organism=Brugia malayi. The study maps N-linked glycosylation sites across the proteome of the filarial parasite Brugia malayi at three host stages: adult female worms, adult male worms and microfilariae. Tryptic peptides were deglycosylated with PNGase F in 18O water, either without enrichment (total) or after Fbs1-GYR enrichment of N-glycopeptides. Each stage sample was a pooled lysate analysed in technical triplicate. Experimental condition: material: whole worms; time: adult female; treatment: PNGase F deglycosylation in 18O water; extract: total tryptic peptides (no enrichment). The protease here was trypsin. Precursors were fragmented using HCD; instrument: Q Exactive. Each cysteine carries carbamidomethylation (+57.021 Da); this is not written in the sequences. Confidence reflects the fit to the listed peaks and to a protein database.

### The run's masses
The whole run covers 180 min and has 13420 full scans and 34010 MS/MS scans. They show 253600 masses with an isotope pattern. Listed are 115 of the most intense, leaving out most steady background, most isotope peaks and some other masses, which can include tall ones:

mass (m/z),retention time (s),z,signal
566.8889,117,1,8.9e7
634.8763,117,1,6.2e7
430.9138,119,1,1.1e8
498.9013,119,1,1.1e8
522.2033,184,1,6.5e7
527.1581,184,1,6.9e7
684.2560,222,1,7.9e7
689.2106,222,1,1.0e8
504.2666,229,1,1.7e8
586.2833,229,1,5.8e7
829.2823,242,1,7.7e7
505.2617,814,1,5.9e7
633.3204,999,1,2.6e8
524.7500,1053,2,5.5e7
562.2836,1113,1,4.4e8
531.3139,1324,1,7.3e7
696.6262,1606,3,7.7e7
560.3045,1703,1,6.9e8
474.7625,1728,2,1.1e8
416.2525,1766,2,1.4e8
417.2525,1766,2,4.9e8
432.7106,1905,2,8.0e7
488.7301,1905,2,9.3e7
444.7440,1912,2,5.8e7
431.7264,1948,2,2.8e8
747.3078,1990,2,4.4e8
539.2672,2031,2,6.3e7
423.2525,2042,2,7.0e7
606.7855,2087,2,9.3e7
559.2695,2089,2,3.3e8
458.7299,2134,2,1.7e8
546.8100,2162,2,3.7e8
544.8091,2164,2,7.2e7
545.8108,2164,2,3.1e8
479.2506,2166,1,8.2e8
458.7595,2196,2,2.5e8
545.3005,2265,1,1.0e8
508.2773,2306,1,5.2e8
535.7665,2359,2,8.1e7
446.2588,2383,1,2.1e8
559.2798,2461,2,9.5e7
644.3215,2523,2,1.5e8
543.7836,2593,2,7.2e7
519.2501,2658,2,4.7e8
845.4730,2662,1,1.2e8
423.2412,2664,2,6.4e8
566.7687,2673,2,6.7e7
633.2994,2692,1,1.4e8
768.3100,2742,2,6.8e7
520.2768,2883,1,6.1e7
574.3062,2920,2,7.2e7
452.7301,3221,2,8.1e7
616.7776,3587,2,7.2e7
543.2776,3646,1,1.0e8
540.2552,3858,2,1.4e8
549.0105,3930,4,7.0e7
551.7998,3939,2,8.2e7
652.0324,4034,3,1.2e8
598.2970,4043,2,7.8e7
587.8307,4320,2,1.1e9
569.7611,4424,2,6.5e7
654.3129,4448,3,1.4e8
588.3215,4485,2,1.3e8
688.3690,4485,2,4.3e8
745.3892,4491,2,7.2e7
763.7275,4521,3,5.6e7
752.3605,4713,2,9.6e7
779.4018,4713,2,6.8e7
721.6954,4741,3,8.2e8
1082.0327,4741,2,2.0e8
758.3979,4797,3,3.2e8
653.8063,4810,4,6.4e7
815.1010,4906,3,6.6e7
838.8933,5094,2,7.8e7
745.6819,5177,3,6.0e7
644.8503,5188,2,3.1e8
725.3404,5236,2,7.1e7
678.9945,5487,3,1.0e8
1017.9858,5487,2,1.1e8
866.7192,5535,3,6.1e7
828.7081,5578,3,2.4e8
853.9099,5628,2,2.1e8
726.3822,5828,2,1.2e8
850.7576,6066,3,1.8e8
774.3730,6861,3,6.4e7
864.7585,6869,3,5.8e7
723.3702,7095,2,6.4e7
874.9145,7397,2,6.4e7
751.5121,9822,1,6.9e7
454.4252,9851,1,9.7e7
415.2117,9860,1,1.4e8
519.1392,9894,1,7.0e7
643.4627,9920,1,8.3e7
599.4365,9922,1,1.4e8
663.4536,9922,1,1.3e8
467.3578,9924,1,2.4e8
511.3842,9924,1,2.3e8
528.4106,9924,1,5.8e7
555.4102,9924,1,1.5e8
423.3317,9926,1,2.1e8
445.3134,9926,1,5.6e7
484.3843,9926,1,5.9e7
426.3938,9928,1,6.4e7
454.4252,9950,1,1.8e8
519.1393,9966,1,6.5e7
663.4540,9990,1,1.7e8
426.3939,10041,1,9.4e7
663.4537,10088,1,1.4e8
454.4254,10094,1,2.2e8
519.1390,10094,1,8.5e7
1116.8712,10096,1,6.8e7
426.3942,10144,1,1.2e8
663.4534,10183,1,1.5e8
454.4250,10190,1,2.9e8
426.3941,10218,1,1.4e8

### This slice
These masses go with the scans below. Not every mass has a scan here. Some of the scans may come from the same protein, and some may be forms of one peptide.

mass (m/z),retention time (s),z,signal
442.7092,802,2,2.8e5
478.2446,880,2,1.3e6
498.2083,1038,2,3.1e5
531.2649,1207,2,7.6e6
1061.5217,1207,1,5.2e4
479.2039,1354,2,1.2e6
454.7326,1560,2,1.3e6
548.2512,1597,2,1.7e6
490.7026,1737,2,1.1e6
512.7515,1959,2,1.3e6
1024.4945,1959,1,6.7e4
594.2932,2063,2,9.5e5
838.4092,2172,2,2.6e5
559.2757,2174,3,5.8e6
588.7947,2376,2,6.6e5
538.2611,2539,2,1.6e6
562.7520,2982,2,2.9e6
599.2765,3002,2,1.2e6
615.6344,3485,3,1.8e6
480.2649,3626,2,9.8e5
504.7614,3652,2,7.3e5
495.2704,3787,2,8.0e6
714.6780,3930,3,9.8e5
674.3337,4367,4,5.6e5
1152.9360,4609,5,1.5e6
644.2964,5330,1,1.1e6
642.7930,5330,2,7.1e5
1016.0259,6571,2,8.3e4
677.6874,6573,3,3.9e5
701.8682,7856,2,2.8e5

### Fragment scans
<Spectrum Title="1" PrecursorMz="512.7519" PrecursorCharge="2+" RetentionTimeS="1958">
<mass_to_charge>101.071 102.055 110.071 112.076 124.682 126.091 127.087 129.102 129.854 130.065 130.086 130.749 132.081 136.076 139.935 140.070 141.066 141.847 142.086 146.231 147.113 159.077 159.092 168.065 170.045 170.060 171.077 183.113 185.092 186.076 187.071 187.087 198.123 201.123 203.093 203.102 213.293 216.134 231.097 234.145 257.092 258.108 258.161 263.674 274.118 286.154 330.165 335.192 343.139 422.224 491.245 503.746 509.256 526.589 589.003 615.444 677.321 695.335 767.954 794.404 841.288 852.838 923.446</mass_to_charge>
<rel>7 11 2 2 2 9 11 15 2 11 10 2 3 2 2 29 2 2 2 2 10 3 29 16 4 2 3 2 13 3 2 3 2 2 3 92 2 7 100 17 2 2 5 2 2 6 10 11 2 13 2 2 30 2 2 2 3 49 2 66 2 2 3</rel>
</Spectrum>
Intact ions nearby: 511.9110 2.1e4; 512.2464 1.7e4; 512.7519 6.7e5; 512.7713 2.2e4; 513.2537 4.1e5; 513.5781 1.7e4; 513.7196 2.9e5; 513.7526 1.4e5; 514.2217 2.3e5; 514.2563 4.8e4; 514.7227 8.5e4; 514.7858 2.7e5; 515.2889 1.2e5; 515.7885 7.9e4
What each peak is: 147.11 (y1 +K); 234.15 (y2 +S); 335.19 (y3 +T); 422.22 (y4 +S); 509.26 (y5 +S); 695.34 (y6 +W); 794.40 (y7 +V); 923.45 (y8 +E); 231.10 (b2 +TE); 330.17 (b3 +V); 129.10 (y1-H2O); 130.09 (y1-NH3); 216.13 (y2-H2O); 491.25 (y5-H2O); 677.32 (y6-H2O); 203.10 (a2); 503.75 (parent-H2O(2+)); 258.16 (VW-CO internal); 274.12 (WS internal); 286.15 (VW internal); 102.06 (immonium E); 159.09 (immonium W)
ID: TEVWSSTSK (confidence 0.99)

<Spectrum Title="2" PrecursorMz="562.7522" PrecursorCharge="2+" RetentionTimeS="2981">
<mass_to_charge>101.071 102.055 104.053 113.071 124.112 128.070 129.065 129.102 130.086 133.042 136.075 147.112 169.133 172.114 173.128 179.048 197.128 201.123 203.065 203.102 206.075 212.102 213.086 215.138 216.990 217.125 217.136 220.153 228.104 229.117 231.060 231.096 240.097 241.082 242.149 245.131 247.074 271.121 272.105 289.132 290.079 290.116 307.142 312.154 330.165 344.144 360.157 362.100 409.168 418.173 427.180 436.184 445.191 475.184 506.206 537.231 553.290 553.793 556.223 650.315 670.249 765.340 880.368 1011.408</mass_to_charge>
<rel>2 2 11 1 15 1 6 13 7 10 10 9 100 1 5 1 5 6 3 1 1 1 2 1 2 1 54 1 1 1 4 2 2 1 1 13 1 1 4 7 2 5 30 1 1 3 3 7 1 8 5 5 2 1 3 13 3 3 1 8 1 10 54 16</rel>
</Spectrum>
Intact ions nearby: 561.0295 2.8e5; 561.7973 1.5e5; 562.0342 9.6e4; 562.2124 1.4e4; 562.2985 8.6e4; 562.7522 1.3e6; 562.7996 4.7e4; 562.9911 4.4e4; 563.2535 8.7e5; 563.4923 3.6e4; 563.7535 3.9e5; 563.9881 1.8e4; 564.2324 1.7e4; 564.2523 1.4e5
What each peak is: 147.11 (y1 +K); 307.14 (y2 +C); 436.18 (y3 +E); 537.23 (y4 +T); 650.32 (y5 +L); 765.34 (y6 +D); 880.37 (y7 +D); 1011.41 (y8 +M); 506.21 (y8(2+)); 245.13 (b2 +LM); 360.16 (b3 +D); 475.18 (b4 +D); 129.10 (y1-H2O); 130.09 (y1-NH3); 289.13 (y2-H2O); 290.12 (y2-NH3); 418.17 (y3-H2O); 217.14 (a2); 197.13 (LT-H2O internal); 201.12 (DL-CO internal); 203.07 (DD-CO internal); 203.10 (TE-CO internal); 213.09 (TE-H2O internal); 215.14 (LT internal); 229.12 (DL internal); 231.06 (DD internal); 231.10 (TE internal); 247.07 (MD internal); 290.08 (EC internal); 312.15 (DLT-H2O internal); 330.17 (DLT internal); 344.14 (DDL internal); 362.10 (MDD internal); 445.19 (DDLT internal); 102.06 (immonium E); 104.05 (immonium M); 133.04 (immonium C(cam))
ID: LMDDLTECK (confidence 0.99)

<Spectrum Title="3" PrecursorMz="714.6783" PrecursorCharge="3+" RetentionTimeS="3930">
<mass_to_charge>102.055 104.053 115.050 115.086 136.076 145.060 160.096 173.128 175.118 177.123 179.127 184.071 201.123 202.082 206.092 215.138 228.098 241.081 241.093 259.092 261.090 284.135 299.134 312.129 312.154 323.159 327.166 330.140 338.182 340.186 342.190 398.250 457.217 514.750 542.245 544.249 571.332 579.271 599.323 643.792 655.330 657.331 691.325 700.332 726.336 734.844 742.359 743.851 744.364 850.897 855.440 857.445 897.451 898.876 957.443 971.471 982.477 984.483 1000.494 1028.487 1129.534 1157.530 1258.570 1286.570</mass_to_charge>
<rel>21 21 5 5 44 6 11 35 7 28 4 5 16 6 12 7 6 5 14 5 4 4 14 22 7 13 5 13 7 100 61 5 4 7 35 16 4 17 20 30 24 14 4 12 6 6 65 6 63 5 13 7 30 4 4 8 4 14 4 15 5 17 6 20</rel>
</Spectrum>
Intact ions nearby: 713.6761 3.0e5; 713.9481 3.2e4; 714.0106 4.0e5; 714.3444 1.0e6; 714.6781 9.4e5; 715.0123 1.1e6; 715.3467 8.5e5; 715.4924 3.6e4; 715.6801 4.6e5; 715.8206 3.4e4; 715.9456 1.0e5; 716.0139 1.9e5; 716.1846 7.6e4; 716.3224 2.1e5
What each peak is: 175.12 (y1 +R); 338.18 (y2 +Y); 327.17 (y5(2+) +ISD); 982.48 (y8 +EIS); 115.05 (b2 +GG); 202.08 (b3 +S); 330.14 (b5 +GA); 599.32 (b7 +IR); 897.45 (b10 +PSN); 1028.49 (b11 +M); 514.75 (b11(2+)); 1157.53 (b12 +E); 579.27 (b12(2+)); 1286.57 (b13 +E); 643.79 (b13(2+)); 700.33 (b14(2+) +I); 743.85 (b15(2+) +S); 184.07 (b3-H2O); 241.09 (b4-H2O); 312.13 (b5-H2O); 691.33 (b14-H2O(2+)); 734.84 (b15-H2O(2+)); 571.33 (a7); 1000.49 (a11); 1129.53 (a12); 145.06 (GS internal); 173.13 (IS-CO internal); 201.12 (IS internal); 241.08 (EE-H2O internal); 259.09 (EE internal); 261.09 (ME internal); 299.13 (PSN internal); 398.25 (GAIR internal); 102.06 (immonium E); 104.05 (immonium M); 136.08 (immonium Y)
ID: GGSGAIRPSNMEEISISDYR with an M+3 precursor (confidence 0.99)

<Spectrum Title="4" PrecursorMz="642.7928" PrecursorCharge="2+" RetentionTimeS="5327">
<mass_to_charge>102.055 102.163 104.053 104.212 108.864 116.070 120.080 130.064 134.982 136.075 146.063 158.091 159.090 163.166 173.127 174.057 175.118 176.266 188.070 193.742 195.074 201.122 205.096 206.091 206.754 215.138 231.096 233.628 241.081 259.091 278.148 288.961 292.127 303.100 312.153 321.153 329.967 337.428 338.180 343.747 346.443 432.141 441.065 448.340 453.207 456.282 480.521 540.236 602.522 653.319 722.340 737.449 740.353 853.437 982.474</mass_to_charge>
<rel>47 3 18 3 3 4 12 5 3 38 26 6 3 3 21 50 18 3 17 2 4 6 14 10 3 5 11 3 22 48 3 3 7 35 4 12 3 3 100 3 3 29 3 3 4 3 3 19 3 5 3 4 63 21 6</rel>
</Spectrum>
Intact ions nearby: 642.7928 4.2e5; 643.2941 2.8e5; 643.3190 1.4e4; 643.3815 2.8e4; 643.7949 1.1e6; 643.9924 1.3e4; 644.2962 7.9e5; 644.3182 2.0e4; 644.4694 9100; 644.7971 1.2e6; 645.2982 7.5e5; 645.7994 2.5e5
What each peak is: 175.12 (y1 +R); 338.18 (y2 +Y); 453.21 (y3 +D); 540.24 (y4 +S); 653.32 (y5 +I); 740.35 (y6 +S); 853.44 (y7 +I); 982.47 (y8 +E); 174.06 (b1 +[Acetyl]-M); 303.10 (b2 +E); 432.14 (b3 +E); 158.09 (y1-NH3); 321.15 (y2-NH3); 722.34 (y6-H2O); 146.06 (a1); 173.13 (IS-CO internal); 201.12 (IS internal); 231.10 (EE-CO internal); 241.08 (EE-H2O internal); 259.09 (EE internal); 102.06 (immonium E); 104.05 (immonium M); 136.08 (immonium Y)
ID: [Acetyl]-MEEISISDYR (confidence 0.99)

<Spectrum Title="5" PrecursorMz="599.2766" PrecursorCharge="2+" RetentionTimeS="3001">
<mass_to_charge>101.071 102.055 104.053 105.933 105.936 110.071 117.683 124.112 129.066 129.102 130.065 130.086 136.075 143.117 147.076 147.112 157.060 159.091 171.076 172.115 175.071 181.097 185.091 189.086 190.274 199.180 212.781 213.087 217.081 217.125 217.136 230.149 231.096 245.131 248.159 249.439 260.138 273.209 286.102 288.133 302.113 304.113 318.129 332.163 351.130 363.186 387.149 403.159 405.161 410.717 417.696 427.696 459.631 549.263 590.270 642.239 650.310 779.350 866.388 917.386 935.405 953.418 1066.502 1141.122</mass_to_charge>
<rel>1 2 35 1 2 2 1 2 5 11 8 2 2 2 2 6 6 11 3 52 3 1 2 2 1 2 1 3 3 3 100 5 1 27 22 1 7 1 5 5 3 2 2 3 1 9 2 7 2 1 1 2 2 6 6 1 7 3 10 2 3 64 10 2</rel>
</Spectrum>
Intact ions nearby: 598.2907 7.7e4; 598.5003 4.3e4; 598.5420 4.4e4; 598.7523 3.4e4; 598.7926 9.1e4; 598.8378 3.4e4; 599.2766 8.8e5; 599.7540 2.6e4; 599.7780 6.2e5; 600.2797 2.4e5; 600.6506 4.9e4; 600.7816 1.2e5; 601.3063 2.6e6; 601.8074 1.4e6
What each peak is: 147.11 (y1 +K); 248.16 (y2 +T); 363.19 (y3 +D); 549.26 (y4 +W); 650.31 (y5 +T); 779.35 (y6 +E); 866.39 (y7 +S); 953.42 (y8 +S); 1066.50 (y9 +L); 245.13 (b2 +ML); 332.16 (b3 +S); 129.10 (y1-H2O); 130.09 (y1-NH3); 230.15 (y2-H2O); 935.41 (y8-H2O); 217.14 (a2); 590.27 (parent-H2O(2+)); 147.08 (SS-CO internal); 157.06 (SS-H2O internal); 175.07 (SS internal); 189.09 (SE-CO internal); 213.09 (ET-H2O internal); 217.08 (SE internal); 231.10 (ET internal); 260.14 (TW-CO internal); 286.10 (SSE-H2O internal); 288.13 (TW internal); 302.11 (WD internal); 304.11 (SSE internal); 318.13 (SET internal); 403.16 (TWD internal); 405.16 (SSET internal); 102.06 (immonium E); 104.05 (immonium M); 159.09 (immonium W)
ID: MLSSETWDTK (confidence 0.99)

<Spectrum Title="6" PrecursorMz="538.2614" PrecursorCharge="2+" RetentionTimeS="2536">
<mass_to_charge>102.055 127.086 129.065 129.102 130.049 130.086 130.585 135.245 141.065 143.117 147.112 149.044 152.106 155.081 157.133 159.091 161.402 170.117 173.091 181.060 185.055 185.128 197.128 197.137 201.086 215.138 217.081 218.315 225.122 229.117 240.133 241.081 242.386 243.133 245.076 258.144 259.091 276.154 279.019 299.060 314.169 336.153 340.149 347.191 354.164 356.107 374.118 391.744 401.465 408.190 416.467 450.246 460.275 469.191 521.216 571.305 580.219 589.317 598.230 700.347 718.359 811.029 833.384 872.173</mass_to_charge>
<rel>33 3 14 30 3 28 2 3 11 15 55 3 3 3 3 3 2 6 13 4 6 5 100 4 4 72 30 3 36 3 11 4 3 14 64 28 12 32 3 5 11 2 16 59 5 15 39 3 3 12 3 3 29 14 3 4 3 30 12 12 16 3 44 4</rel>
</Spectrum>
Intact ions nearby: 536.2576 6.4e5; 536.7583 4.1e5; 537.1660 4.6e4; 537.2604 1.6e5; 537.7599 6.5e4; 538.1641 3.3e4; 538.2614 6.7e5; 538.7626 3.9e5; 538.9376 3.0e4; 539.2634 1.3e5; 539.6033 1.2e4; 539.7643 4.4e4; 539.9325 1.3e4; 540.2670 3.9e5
What each peak is: 147.11 (y1 +K); 276.15 (y2 +E); 347.19 (y3 +A); 460.28 (y4 +I); 589.32 (y5 +E); 718.36 (y6 +E); 833.38 (y7 +D); 243.13 (b2 +EL); 129.10 (y1-H2O); 130.09 (y1-NH3); 258.14 (y2-H2O); 571.31 (y5-H2O); 700.35 (y6-H2O); 408.19 (y7-H2O(2+)); 225.12 (b2-H2O); 340.15 (b3-H2O); 469.19 (b4-H2O); 598.23 (b5-H2O); 102.06 (a1); 215.14 (a2); 157.13 (IA-CO internal); 173.09 (AE-CO internal); 185.13 (IA internal); 201.09 (AE internal); 217.08 (DE-CO internal); 229.12 (LD internal); 241.08 (EE-H2O internal); 245.08 (DE internal); 259.09 (EE internal); 314.17 (EIA internal); 356.11 (DEE-H2O internal); 374.12 (DEE internal)
ID: ELDEEIAEK (confidence 0.99)

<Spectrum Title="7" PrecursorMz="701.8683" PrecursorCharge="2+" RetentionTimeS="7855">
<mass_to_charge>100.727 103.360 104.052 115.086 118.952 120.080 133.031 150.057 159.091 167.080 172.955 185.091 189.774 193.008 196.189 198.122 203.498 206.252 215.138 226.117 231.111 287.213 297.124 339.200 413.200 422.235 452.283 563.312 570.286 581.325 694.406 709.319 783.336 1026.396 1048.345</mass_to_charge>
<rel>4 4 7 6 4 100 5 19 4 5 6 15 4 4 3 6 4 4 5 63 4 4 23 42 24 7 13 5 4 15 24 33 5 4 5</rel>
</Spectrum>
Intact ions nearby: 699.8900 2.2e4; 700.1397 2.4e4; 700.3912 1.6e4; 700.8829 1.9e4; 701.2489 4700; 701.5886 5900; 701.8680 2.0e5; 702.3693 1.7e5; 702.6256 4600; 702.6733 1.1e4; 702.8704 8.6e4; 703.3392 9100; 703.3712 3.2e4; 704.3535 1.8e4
What each peak is: 150.06 (y1 +M); 297.12 (y2 +F); 709.32 (y6); 581.33 (b5); 694.41 (b6 +L); 563.31 (b5-H2O); 215.14 (a2); 167.08 (PS-H2O internal); 185.09 (PS internal); 198.12 (PQ-CO internal); 226.12 (PQ internal); 339.20 (LPQ internal); 413.20 (PSVE internal); 452.28 (LPQL internal); 104.05 (immonium M); 120.08 (immonium F)
ID: ELPQLLPSVEFM (confidence 0.80)

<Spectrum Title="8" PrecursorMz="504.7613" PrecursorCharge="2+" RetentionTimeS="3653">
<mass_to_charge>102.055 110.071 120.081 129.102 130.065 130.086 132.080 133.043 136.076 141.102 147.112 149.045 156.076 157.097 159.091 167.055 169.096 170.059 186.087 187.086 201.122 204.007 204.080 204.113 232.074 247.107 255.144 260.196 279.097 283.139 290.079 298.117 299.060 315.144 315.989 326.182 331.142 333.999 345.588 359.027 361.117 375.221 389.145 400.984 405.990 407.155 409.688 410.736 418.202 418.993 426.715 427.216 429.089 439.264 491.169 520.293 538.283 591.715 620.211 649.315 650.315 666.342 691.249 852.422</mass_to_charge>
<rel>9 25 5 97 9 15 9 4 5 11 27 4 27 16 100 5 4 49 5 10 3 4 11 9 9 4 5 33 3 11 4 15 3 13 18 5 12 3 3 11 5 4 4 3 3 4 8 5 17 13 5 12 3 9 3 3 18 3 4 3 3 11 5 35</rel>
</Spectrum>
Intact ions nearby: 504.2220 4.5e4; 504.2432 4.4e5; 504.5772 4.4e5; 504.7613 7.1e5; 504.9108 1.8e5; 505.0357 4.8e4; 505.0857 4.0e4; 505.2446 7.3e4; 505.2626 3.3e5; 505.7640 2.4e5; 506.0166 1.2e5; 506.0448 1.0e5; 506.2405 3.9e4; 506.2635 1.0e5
What each peak is: 147.11 (y1 +K); 260.20 (y2 +I); 375.22 (y3 +D); 538.28 (y4 +Y); 666.34 (y5 +Q); 852.42 (y6 +W); 426.72 (y6(2+)); 157.10 (b2 +GV); 130.09 (y1-NH3); 649.32 (y5-NH3); 418.20 (y6-NH3(2+)); 129.10 (a2); 279.10 (YD internal); 315.14 (WQ internal); 407.16 (QYD internal); 136.08 (immonium Y); 159.09 (immonium W)
ID: GVWQYDIK (confidence 0.95)

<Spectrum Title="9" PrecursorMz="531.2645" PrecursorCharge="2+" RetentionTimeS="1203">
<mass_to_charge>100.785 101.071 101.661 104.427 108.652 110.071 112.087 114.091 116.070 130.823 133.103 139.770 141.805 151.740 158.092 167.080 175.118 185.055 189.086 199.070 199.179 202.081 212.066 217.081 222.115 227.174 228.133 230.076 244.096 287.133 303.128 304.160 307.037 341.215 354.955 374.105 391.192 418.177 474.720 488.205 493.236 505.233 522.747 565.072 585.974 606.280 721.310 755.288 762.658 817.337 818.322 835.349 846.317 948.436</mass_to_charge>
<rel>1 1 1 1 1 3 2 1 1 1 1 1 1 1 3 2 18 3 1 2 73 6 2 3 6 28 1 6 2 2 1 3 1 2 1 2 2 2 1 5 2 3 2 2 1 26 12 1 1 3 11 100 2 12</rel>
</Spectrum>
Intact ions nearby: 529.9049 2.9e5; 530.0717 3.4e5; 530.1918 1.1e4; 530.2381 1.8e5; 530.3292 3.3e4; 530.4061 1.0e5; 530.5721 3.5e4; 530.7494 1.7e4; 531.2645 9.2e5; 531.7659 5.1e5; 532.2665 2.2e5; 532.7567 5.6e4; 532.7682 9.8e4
What each peak is: 175.12 (y1 +R); 304.16 (y2 +E); 391.19 (y3 +S); 505.23 (y4 +N); 606.28 (y5 +T); 721.31 (y6 +D); 835.35 (y7 +N); 418.18 (y7(2+)); 948.44 (y8 +I); 474.72 (y8(2+)); 227.17 (b2 +II); 341.22 (b3 +N); 158.09 (y1-NH3); 287.13 (y2-NH3); 488.21 (y4-NH3); 817.34 (y7-H2O); 818.32 (y7-NH3); 199.18 (a2); 522.75 (parent-NH3(2+)); 189.09 (DT-CO internal); 199.07 (DT-H2O internal); 202.08 (NS internal); 217.08 (DT internal); 228.13 (IN internal); 230.08 (ND internal); 303.13 (TNS internal); 112.09 (immonium R-NH3)
ID: IINDTNSER (confidence 0.99)

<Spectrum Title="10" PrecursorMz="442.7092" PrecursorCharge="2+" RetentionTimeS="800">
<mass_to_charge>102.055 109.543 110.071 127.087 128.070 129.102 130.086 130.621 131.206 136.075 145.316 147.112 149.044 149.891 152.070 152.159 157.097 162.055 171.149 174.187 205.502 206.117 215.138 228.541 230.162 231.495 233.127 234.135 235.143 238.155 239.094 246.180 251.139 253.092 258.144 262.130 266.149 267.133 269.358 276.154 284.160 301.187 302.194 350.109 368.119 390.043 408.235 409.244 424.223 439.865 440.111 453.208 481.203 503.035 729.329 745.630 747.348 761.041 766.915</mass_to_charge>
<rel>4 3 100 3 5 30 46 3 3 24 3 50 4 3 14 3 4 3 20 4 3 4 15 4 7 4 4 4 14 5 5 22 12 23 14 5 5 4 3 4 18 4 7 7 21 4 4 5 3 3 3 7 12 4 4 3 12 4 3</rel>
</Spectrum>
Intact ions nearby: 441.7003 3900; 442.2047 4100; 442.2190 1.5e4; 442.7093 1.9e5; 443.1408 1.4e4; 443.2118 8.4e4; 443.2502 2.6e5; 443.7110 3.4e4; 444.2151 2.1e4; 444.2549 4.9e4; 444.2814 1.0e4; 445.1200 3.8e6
What each peak is: 147.11 (y1 +K); 276.15 (y2 +E); 747.35 (y6); 253.09 (b2 +HD); 368.12 (b3 +D); 481.20 (b4 +I); 129.10 (y1-H2O); 130.09 (y1-NH3); 258.14 (y2-H2O); 350.11 (b3-H2O); 453.21 (a4); 102.06 (immonium E); 110.07 (immonium H)
ID: HDDIQEK (confidence 0.99)

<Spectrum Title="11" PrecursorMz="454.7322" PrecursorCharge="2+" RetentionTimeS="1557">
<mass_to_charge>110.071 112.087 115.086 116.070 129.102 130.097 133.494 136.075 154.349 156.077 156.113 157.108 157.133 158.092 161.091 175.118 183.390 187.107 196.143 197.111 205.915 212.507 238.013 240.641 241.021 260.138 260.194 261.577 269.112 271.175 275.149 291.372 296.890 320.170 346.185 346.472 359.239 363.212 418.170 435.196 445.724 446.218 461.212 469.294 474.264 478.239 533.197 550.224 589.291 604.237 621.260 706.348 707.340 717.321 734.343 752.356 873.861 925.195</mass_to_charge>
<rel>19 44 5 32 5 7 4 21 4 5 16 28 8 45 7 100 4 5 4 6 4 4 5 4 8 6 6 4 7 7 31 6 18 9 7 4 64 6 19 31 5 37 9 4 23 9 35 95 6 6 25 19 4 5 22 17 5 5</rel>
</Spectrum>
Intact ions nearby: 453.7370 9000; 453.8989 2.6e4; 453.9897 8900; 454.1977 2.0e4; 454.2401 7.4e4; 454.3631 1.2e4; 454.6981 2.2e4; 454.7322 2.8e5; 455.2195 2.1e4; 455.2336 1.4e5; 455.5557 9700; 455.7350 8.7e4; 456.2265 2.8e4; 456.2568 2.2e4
What each peak is: 175.12 (y1 +R); 359.24 (y3 +AL); 474.26 (y4 +D); 589.29 (y5 +D); 752.36 (y6 +Y); 320.17 (b2 +RY); 435.20 (b3 +D); 550.22 (b4 +D); 621.26 (b5 +A); 734.34 (b6 +L); 157.11 (y1-H2O); 158.09 (y1-NH3); 271.18 (y2-NH3); 418.17 (b3-NH3); 533.20 (b4-NH3); 604.24 (b5-NH3); 717.32 (b6-NH3); 706.35 (a6); 445.72 (parent-H2O(2+)); 446.22 (parent-NH3(2+)); 112.09 (immonium R-NH3); 136.08 (immonium Y)
ID: RYDDALR (confidence 0.99)

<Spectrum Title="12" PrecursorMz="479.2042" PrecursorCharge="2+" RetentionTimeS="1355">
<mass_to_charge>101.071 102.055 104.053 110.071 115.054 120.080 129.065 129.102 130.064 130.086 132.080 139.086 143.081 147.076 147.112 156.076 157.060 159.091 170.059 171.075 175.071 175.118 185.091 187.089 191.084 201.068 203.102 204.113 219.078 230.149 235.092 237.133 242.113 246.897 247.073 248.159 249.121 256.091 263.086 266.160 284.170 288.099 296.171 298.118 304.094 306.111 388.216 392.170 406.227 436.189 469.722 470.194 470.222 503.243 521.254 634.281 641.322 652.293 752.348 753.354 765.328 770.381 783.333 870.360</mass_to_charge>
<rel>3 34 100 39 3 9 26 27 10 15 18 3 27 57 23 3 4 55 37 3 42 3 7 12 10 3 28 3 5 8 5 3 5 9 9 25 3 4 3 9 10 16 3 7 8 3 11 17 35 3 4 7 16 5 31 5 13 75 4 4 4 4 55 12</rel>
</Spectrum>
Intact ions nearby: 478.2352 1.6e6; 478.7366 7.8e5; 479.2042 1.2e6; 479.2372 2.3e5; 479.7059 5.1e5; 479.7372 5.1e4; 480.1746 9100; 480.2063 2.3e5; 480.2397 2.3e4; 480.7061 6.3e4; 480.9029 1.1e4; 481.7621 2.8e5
What each peak is: 147.11 (y1 +K); 248.16 (y2 +T); 406.23 (y4 +GT); 521.25 (y5 +D); 652.29 (y6 +M); 783.33 (y7 +M); 392.17 (y7(2+)); 870.36 (y8 +S); 175.07 (b2 +SS); 306.11 (b3 +M); 129.10 (y1-H2O); 130.09 (y1-NH3); 230.15 (y2-H2O); 388.22 (y4-H2O); 503.24 (y5-H2O); 634.28 (y6-H2O); 765.33 (y7-H2O); 157.06 (b2-H2O); 288.10 (b3-H2O); 147.08 (a2); 470.19 (parent-H2O(2+)); 185.09 (TT-H2O internal); 191.08 (SM-CO internal); 201.07 (SM-H2O internal); 203.10 (TT internal); 219.08 (SM internal); 235.09 (MM-CO internal); 247.07 (MD internal); 263.09 (MM internal); 304.09 (MDG internal); 104.05 (immonium M)
ID: SSMMDGTTK (confidence 0.99)

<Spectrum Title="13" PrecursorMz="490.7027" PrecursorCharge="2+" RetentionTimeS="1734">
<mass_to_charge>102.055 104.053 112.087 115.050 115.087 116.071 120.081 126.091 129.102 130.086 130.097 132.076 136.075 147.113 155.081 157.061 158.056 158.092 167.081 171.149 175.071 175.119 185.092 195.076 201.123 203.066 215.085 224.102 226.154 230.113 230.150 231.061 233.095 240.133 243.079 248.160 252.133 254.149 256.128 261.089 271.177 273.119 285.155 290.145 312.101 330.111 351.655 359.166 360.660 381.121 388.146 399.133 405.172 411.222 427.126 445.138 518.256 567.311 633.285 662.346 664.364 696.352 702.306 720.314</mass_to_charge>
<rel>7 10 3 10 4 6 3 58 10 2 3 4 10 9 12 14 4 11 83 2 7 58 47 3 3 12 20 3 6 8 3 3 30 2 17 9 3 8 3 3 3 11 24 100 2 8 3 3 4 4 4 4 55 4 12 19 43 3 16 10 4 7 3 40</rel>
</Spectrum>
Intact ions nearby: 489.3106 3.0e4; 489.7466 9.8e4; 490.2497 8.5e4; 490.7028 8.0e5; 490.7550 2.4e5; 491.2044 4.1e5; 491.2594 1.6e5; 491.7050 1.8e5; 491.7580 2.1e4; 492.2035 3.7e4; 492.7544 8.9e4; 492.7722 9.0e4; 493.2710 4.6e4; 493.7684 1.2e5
What each peak is: 175.12 (y1 +R); 290.15 (y2 +D); 405.17 (y3 +N[Deamidated]); 518.26 (y4 +L); 633.29 (y5 +D); 720.31 (y6 +S); 360.66 (y6(2+)); 261.09 (b2 +EM); 158.09 (y1-NH3); 273.12 (y2-NH3); 388.15 (y3-NH3); 702.31 (y6-H2O); 351.66 (y6-H2O(2+)); 243.08 (b2-H2O); 330.11 (b3-H2O); 445.14 (b4-H2O); 102.06 (a1); 233.10 (a2); 175.07 (SD-CO internal); 203.07 (SD internal); 231.06 (N[Deamidated]D internal); 104.05 (immonium M); 112.09 (immonium R-NH3)
ID: EMSDLN[Deamidated]DR (confidence 0.99)

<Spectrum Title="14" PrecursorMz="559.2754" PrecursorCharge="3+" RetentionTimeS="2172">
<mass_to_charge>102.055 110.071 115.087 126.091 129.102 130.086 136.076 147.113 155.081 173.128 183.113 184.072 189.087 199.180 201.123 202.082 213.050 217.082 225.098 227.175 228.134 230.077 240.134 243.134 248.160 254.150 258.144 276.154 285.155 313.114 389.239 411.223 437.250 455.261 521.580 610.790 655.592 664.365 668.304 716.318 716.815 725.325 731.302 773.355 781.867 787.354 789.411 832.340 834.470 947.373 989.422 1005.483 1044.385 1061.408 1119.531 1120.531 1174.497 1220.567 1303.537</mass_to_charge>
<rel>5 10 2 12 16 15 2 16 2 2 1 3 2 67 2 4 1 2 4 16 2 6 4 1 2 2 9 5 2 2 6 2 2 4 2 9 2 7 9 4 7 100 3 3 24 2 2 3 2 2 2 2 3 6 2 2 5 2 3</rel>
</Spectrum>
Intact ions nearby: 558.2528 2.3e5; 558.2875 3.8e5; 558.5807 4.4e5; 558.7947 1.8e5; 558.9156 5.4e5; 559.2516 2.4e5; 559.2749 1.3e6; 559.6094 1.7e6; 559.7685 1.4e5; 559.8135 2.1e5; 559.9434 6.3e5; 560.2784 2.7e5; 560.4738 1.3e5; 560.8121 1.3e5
Relative to scan 9, the neutral mass is about 614.29 Da heavier. Recurring here: that scan's b2. Moved by the same mass, divided by the ion's charge: that scan's y1 to 789.41 (y6 here), y3 to 1005.48 (y8 here), y4 to 1119.53 (y9 here), y5 to 1220.57 (y10 here), y7(2+) to 725.33 (y12(2+) here).
What each peak is: 147.11 (y1 +K); 276.15 (y2 +E); 389.24 (y3 +L); 789.41 (y6 +RED); 1005.48 (y8 +SE); 1119.53 (y9 +N); 1220.57 (y10 +T); 610.79 (y10(2+)); 668.30 (y11(2+) +D); 725.33 (y12(2+) +N); 781.87 (y13(2+) +I); 521.58 (y13(3+)); 227.18 (b2 +II); 129.10 (y1-H2O); 130.09 (y1-NH3); 258.14 (y2-H2O); 716.32 (y12-H2O(2+)); 716.82 (y12-NH3(2+)); 773.36 (y13-NH3(2+)); 199.18 (a2); 184.07 (NS-H2O internal); 189.09 (DT-CO internal); 202.08 (NS internal); 217.08 (DT internal); 228.13 (IN internal); 230.08 (ND internal); 243.13 (LE internal); 102.06 (immonium E); 1120.53 (y9 13C)
ID: IINDTNSEREDLEK (confidence 0.99)

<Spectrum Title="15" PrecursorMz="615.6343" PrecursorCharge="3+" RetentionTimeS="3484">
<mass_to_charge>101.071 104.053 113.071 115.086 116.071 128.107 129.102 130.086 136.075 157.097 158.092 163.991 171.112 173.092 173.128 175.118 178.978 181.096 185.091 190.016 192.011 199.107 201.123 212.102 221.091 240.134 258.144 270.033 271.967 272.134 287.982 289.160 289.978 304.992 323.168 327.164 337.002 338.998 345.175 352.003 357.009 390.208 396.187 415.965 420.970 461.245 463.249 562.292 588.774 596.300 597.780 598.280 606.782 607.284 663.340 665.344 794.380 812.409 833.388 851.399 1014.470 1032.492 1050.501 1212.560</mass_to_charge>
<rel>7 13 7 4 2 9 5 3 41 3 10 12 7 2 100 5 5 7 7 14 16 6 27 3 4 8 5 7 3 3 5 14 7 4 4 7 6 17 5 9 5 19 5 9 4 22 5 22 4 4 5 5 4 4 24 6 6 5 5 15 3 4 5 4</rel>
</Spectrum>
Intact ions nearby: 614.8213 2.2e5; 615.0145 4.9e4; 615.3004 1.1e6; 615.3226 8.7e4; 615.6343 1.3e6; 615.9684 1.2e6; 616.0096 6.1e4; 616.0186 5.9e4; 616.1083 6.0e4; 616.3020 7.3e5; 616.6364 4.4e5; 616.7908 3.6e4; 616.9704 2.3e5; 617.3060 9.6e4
What each peak is: 175.12 (y1 +R); 289.16 (y3 +GG); 390.21 (y4 +T); 461.25 (y5 +A); 562.29 (y6 +T); 663.34 (y7 +T); 794.38 (y8 +M); 851.40 (y9 +G); 1014.47 (y10 +Y); 1212.56 (y12 +PT); 606.78 (y12(2+)); 201.12 (b2 +TV); 258.14 (b3 +G); 345.18 (b4 +S); 1050.50 (b11); 158.09 (y1-NH3); 272.13 (y3-NH3); 323.17 (y7-H2O(2+)); 833.39 (y9-H2O); 597.78 (y12-H2O(2+)); 240.13 (b3-H2O); 327.16 (b4-H2O); 812.41 (b9-H2O); 1032.49 (b11-H2O); 173.13 (a2); 129.10 (VG-CO internal); 157.10 (VG internal); 171.11 (PT-CO internal); 173.09 (TA internal); 181.10 (PT-H2O internal); 185.09 (SP internal); 199.11 (PT internal); 221.09 (YG internal); 104.05 (immonium M); 136.08 (immonium Y); 598.28 (y12-H2O(2+) 13C); 607.28 (y12(2+) 13C)
ID: TVGSISSPTYGMTTATGGR with an M+1 precursor (confidence 0.99)

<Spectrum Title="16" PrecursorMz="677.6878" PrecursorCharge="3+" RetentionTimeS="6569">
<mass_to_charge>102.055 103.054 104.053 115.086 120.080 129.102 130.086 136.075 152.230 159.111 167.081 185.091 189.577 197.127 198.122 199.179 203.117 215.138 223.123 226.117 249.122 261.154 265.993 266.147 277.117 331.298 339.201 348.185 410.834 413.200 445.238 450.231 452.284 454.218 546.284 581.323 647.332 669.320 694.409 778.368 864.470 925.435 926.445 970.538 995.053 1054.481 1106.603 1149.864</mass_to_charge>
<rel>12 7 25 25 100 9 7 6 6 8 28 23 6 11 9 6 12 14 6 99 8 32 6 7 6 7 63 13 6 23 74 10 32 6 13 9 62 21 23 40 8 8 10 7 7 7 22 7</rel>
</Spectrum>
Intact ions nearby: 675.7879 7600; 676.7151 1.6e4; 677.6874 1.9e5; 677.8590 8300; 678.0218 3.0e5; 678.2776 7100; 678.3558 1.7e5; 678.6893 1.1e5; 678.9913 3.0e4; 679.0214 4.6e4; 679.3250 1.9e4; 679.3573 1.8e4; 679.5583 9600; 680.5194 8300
What each peak is: 261.15 (y3 +GGK); 348.19 (y4 +S); 445.24 (y5 +P); 223.12 (y5(2+)); 546.28 (y6 +T); 647.33 (y7 +T); 778.37 (y8 +M); 925.44 (y9 +F); 1054.48 (y10 +E); 669.32 (y13(2+) +PSV); 581.32 (b5); 694.41 (b6 +L); 1106.60 (b10); 129.10 (y1-H2O); 130.09 (y1-NH3); 454.22 (y9-H2O(2+)); 450.23 (b4-H2O); 102.06 (a1); 215.14 (a2); 167.08 (PS-H2O internal); 185.09 (PS internal); 198.12 (PQ-CO internal); 226.12 (PQ internal); 249.12 (EF-CO internal); 277.12 (EF internal); 339.20 (LPQ internal); 413.20 (PSVE internal); 452.28 (LPQL internal); 104.05 (immonium M); 120.08 (immonium F); 926.45 (y9 13C)
ID: ELPQLLPSVEFMTTPSGGK (confidence 0.99)

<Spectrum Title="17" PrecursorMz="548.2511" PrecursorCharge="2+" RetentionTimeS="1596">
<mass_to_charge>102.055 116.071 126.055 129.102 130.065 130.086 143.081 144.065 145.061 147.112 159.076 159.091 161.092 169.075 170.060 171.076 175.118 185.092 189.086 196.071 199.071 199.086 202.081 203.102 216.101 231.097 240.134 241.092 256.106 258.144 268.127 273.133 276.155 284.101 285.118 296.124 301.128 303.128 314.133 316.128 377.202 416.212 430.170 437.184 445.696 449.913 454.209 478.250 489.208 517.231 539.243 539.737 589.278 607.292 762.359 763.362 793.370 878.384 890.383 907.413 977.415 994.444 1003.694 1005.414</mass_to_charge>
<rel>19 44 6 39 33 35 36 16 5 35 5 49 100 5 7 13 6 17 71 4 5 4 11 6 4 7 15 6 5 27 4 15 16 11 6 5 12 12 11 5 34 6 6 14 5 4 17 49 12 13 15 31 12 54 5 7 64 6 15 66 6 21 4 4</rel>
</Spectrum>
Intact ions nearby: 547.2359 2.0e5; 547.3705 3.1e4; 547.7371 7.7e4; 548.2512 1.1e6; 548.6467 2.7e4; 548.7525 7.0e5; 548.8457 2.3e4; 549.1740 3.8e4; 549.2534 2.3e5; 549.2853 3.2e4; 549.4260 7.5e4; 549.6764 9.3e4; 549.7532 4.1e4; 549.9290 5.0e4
What each peak is: 147.11 (y1 +K); 276.16 (y2 +E); 377.20 (y3 +T); 478.25 (y4 +T); 607.29 (y5 +E); 793.37 (y6 +W); 907.41 (y7 +N); 454.21 (y7(2+)); 994.44 (y8 +S); 189.09 (b2 +TS); 303.13 (b3 +N); 489.21 (b4 +W); 129.10 (y1-H2O); 130.09 (y1-NH3); 258.14 (y2-H2O); 589.28 (y5-H2O); 890.38 (y7-NH3); 445.70 (y7-NH3(2+)); 977.42 (y8-NH3); 171.08 (b2-H2O); 285.12 (b3-H2O); 161.09 (a2); 539.24 (parent-H2O(2+)); 539.74 (parent-NH3(2+)); 185.09 (TT-H2O internal); 202.08 (SN internal); 203.10 (TT internal); 231.10 (ET internal); 273.13 (NW-CO internal); 301.13 (NW internal); 316.13 (WE internal); 430.17 (NWE internal); 102.06 (immonium E); 159.09 (immonium W)
ID: TSNWETTEK (confidence 0.99)

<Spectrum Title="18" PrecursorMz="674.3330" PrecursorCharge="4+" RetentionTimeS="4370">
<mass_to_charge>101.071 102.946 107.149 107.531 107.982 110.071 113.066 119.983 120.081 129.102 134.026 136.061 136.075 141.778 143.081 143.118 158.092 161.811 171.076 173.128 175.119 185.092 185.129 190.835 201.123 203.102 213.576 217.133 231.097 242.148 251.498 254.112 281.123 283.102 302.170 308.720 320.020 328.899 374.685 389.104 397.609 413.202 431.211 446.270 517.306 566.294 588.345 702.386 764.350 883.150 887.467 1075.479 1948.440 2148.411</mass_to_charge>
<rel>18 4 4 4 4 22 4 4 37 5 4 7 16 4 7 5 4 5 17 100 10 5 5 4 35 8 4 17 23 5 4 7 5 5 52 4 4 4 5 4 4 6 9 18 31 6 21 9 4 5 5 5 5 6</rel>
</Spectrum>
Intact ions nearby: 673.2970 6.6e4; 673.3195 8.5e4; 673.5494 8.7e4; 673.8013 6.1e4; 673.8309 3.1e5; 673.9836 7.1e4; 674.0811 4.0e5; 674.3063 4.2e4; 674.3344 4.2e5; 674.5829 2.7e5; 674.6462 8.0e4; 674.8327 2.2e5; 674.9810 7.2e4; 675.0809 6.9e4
What each peak is: 175.12 (y1 +R); 446.27 (y4 +SAI); 517.31 (y5 +A); 588.35 (y6 +A); 702.39 (y7 +N); 887.47 (y9 +GQ); 566.29 (y11(2+) +PF); 201.12 (b2 +TV); 302.17 (b3 +T); 431.21 (b4 +E); 158.09 (y1-NH3); 413.20 (b4-H2O); 173.13 (a2); 143.08 (AA internal); 185.09 (SP internal); 185.13 (AI internal); 203.10 (TE-CO internal); 231.10 (TE internal); 101.07 (immonium Q); 110.07 (immonium H); 120.08 (immonium F)
ID: TVTEIGSSSLHSSGMSPFGQNAASAIR with an M+2 precursor (confidence 0.90)

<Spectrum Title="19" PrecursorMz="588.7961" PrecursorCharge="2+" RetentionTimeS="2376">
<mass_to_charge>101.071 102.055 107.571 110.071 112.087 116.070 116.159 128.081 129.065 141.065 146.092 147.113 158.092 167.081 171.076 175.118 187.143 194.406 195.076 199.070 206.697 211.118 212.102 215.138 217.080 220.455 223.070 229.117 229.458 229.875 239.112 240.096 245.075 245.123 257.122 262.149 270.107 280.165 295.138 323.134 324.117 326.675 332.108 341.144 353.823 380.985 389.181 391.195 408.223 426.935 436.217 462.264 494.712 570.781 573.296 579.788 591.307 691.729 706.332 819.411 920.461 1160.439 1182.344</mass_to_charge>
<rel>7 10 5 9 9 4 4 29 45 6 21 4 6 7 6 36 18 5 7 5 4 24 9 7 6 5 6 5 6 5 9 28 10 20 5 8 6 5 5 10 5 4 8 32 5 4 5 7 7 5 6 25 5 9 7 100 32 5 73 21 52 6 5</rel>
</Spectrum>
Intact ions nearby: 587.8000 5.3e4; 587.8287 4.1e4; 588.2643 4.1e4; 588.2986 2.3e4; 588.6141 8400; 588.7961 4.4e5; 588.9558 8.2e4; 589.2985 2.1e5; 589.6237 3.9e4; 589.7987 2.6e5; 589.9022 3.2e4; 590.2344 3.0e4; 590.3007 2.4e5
What each peak is: 175.12 (y1 +R); 262.15 (y2 +S); 462.26 (y4 +SL); 591.31 (y5 +E); 706.33 (y6 +D); 819.41 (y7 +I); 920.46 (y8 +T); 257.12 (b2 +QQ); 158.09 (y1-NH3); 245.12 (y2-NH3); 573.30 (y5-H2O); 239.11 (b2-H2O); 240.10 (b2-NH3); 341.14 (b3-NH3); 101.07 (a1); 579.79 (parent-H2O(2+)); 187.14 (TI-CO internal); 199.07 (ES-H2O internal); 215.14 (TI internal); 217.08 (ES internal); 229.12 (ID internal); 245.08 (DE internal); 332.11 (DES internal); 102.06 (immonium E); 112.09 (immonium R-NH3)
ID: QQTIDESLSR (confidence 0.99)

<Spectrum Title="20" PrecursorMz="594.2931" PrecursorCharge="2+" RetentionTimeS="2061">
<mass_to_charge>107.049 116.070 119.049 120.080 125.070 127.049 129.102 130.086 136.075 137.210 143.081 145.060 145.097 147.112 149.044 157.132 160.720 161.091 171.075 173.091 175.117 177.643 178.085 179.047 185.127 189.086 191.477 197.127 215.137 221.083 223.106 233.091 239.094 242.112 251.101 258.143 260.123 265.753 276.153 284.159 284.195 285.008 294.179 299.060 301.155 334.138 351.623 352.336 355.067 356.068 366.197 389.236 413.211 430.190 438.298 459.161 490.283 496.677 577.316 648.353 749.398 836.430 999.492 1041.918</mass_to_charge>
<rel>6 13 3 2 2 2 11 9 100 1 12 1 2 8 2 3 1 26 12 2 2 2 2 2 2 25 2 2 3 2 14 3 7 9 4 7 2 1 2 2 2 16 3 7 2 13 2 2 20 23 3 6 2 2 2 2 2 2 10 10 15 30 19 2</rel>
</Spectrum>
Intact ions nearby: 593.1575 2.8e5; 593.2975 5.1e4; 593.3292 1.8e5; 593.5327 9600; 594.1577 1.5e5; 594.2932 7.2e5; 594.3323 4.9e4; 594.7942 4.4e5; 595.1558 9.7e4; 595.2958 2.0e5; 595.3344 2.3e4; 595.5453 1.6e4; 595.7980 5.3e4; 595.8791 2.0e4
What each peak is: 147.11 (y1 +K); 276.15 (y2 +E); 389.24 (y3 +L); 490.28 (y4 +T); 577.32 (y5 +S); 648.35 (y6 +A); 749.40 (y7 +T); 836.43 (y8 +S); 999.49 (y9 +Y); 189.09 (b2 +TS); 129.10 (y1-H2O); 130.09 (y1-NH3); 258.14 (y2-H2O); 366.20 (y7-H2O(2+)); 171.08 (b2-H2O); 334.14 (b3-H2O); 161.09 (a2); 145.10 (TA-CO internal); 173.09 (TA internal); 197.13 (TL-H2O internal); 215.14 (TL internal); 223.11 (SY-CO internal); 233.09 (SY-H2O internal); 242.11 (STA-H2O internal); 251.10 (SY internal); 260.12 (STA internal); 136.08 (immonium Y)
ID: TSYSTASTLEK (confidence 0.99)

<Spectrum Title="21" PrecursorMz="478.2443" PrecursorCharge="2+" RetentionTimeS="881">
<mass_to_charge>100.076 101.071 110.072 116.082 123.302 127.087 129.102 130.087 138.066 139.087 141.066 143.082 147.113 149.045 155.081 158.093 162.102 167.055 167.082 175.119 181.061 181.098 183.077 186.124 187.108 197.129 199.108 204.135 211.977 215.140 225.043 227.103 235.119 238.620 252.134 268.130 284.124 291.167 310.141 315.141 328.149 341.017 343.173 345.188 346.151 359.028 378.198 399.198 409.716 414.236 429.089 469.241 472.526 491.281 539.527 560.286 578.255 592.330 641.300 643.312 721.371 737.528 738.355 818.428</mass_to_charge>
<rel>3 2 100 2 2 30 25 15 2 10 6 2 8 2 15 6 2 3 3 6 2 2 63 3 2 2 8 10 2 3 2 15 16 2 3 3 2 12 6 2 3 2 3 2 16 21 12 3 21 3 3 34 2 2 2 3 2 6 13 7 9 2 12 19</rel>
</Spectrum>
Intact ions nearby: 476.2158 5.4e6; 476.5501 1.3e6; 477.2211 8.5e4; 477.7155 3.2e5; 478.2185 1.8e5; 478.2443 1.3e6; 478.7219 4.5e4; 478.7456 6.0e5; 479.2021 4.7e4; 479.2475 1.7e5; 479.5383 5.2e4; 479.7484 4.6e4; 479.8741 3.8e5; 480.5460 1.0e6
What each peak is: 147.11 (y1 +K); 204.14 (y2 +G); 291.17 (y3 +S); 378.20 (y4 +S); 491.28 (y5 +I); 592.33 (y6 +T); 721.37 (y7 +E); 818.43 (y8 +P); 409.72 (y8(2+)); 235.12 (b2 +HP); 129.10 (y1-H2O); 130.09 (y1-NH3); 186.12 (y2-H2O); 187.11 (y2-NH3); 346.15 (b3-H2O); 560.29 (b5-H2O); 469.24 (parent-H2O(2+)); 197.13 (TI-H2O internal); 199.11 (PE-CO internal); 215.14 (TI internal); 227.10 (PE internal); 310.14 (PET-H2O internal); 328.15 (PET internal); 110.07 (immonium H)
ID: HPETISSGK (confidence 0.99)

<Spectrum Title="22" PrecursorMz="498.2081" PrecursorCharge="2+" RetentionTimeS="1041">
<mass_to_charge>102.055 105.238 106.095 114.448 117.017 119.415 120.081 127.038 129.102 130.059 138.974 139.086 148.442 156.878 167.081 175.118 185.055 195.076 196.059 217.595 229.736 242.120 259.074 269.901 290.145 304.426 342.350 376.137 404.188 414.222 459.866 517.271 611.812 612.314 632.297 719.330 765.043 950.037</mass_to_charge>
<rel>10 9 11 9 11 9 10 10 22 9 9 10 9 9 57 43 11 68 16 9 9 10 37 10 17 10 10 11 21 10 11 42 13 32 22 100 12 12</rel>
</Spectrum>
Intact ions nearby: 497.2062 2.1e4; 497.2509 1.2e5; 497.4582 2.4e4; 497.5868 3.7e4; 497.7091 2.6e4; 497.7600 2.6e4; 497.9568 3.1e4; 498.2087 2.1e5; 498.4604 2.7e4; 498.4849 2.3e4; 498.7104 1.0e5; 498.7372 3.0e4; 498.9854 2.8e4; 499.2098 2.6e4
What each peak is: 175.12 (y1 +R); 290.15 (y2 +D); 404.19 (y3 +N); 517.27 (y4 +L); 632.30 (y5 +D); 719.33 (y6 +S); 259.07 (b2-H2O); 102.06 (a1)
ID: EM[Oxidation]SDLNDR (confidence 0.99)

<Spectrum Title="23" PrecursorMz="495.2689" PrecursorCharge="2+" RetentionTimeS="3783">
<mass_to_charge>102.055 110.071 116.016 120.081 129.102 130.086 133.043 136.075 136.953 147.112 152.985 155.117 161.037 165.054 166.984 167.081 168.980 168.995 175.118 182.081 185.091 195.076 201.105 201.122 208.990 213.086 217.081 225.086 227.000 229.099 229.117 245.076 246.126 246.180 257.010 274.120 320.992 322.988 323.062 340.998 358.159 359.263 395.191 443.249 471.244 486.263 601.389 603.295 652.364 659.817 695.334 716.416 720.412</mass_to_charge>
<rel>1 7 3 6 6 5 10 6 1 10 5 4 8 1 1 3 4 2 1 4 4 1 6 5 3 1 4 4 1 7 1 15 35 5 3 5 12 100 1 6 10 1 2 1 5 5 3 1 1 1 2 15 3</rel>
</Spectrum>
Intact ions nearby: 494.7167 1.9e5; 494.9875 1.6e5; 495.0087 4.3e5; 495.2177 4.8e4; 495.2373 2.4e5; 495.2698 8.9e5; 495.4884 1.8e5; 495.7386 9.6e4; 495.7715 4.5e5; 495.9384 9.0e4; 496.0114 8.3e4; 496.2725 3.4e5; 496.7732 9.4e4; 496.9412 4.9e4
What each peak is: 147.11 (y1 +K); 246.18 (y2 +V); 359.26 (y3 +L); 601.39 (y5 +EL); 716.42 (y6 +D); 274.12 (b2 +CI); 129.10 (y1-H2O); 130.09 (y1-NH3); 133.04 (a1); 246.13 (a2); 486.26 (parent-H2O(2+)); 358.16 (IDE internal); 471.24 (IDEL internal); 102.06 (immonium E)
ID: CIDELLVK (confidence 0.98)

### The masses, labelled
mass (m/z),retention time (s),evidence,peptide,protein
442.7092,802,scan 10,HDDIQEK,Uncharacterized protein (A0A4E9F1V6)
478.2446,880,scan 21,HPETISSGK,Uncharacterized protein (A0A4E9F1V6)
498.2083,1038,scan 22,EM[Oxidation]SDLNDR,Uncharacterized protein (A0A4E9F1V6)
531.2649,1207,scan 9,IINDTNSER,Uncharacterized protein (A0A4E9F1V6)
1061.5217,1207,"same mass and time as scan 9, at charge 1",IINDTNSER,Uncharacterized protein (A0A4E9F1V6)
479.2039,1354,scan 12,SSMMDGTTK,Uncharacterized protein (A0A4E9F1V6)
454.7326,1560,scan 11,RYDDALR,Uncharacterized protein (A0A4E9F1V6)
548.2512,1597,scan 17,TSNWETTEK,Uncharacterized protein (A0A4E9F1V6)
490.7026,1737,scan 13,EMSDLN[Deamidated]DR,Uncharacterized protein (A0A4E9F1V6)
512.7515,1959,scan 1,TEVWSSTSK,Uncharacterized protein (A0A4E9F1V6)
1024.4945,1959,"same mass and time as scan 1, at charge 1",TEVWSSTSK,Uncharacterized protein (A0A4E9F1V6)
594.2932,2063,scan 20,TSYSTASTLEK,Uncharacterized protein (A0A4E9F1V6)
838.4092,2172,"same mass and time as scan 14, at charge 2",IINDTNSEREDLEK,Uncharacterized protein (A0A4E9F1V6)
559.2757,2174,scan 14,IINDTNSEREDLEK,Uncharacterized protein (A0A4E9F1V6)
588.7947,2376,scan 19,QQTIDESLSR,Uncharacterized protein (A0A4E9F1V6)
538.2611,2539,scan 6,ELDEEIAEK,Uncharacterized protein (A0A4E9F1V6)
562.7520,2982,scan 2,LMDDLTECK,Uncharacterized protein (A0A4E9F1V6)
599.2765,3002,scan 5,MLSSETWDTK,Uncharacterized protein (A0A4E9F1V6)
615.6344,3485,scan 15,TVGSISSPTYGMTTATGGR with an M+1 precursor,Uncharacterized protein (A0A4E9F1V6)
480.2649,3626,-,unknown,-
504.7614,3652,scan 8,GVWQYDIK,Uncharacterized protein (A0A4E9F1V6)
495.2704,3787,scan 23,CIDELLVK,Uncharacterized protein (A0A4E9F1V6)
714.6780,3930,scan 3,GGSGAIRPSNMEEISISDYR with an M+3 precursor,Uncharacterized protein (A0A4E9F1V6)
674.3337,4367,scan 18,TVTEIGSSSLHSSGMSPFGQNAASAIR with an M+2 precursor,Uncharacterized protein (A0A4E9F1V6)
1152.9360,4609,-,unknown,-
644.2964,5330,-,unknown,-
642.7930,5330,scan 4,[Acetyl]-MEEISISDYR,Uncharacterized protein (A0A4E9F1V6)
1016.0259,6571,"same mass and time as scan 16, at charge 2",ELPQLLPSVEFMTTPSGGK,Uncharacterized protein (A0A4E9F1V6)
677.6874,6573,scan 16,ELPQLLPSVEFMTTPSGGK,Uncharacterized protein (A0A4E9F1V6)
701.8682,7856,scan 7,ELPQLLPSVEFM (uncertain),"Uncharacterized protein (A0A4E9F1V6), if the peptide is right"

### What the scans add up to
- Scans 1, 2, 3, 4, 5, 6, 8, 9, 10, 11, 12, 13, 14, 15, 16, 17, 18, 19, 20, 21, 22 and 23: 21 peptides of Uncharacterized protein (Bm12386, A0A4E9F1V6). These scans cover residues 308-317, 334-352, 456-472, 552-561, 565-575, 578-586, 604-610, 630-638, 669-677, 683-691, 708-727, 739-757, 761-787, 796-803, 853-866, 871-879, 881-887 and 895-902 of its 1301 residues. Scan 7 may belong here too.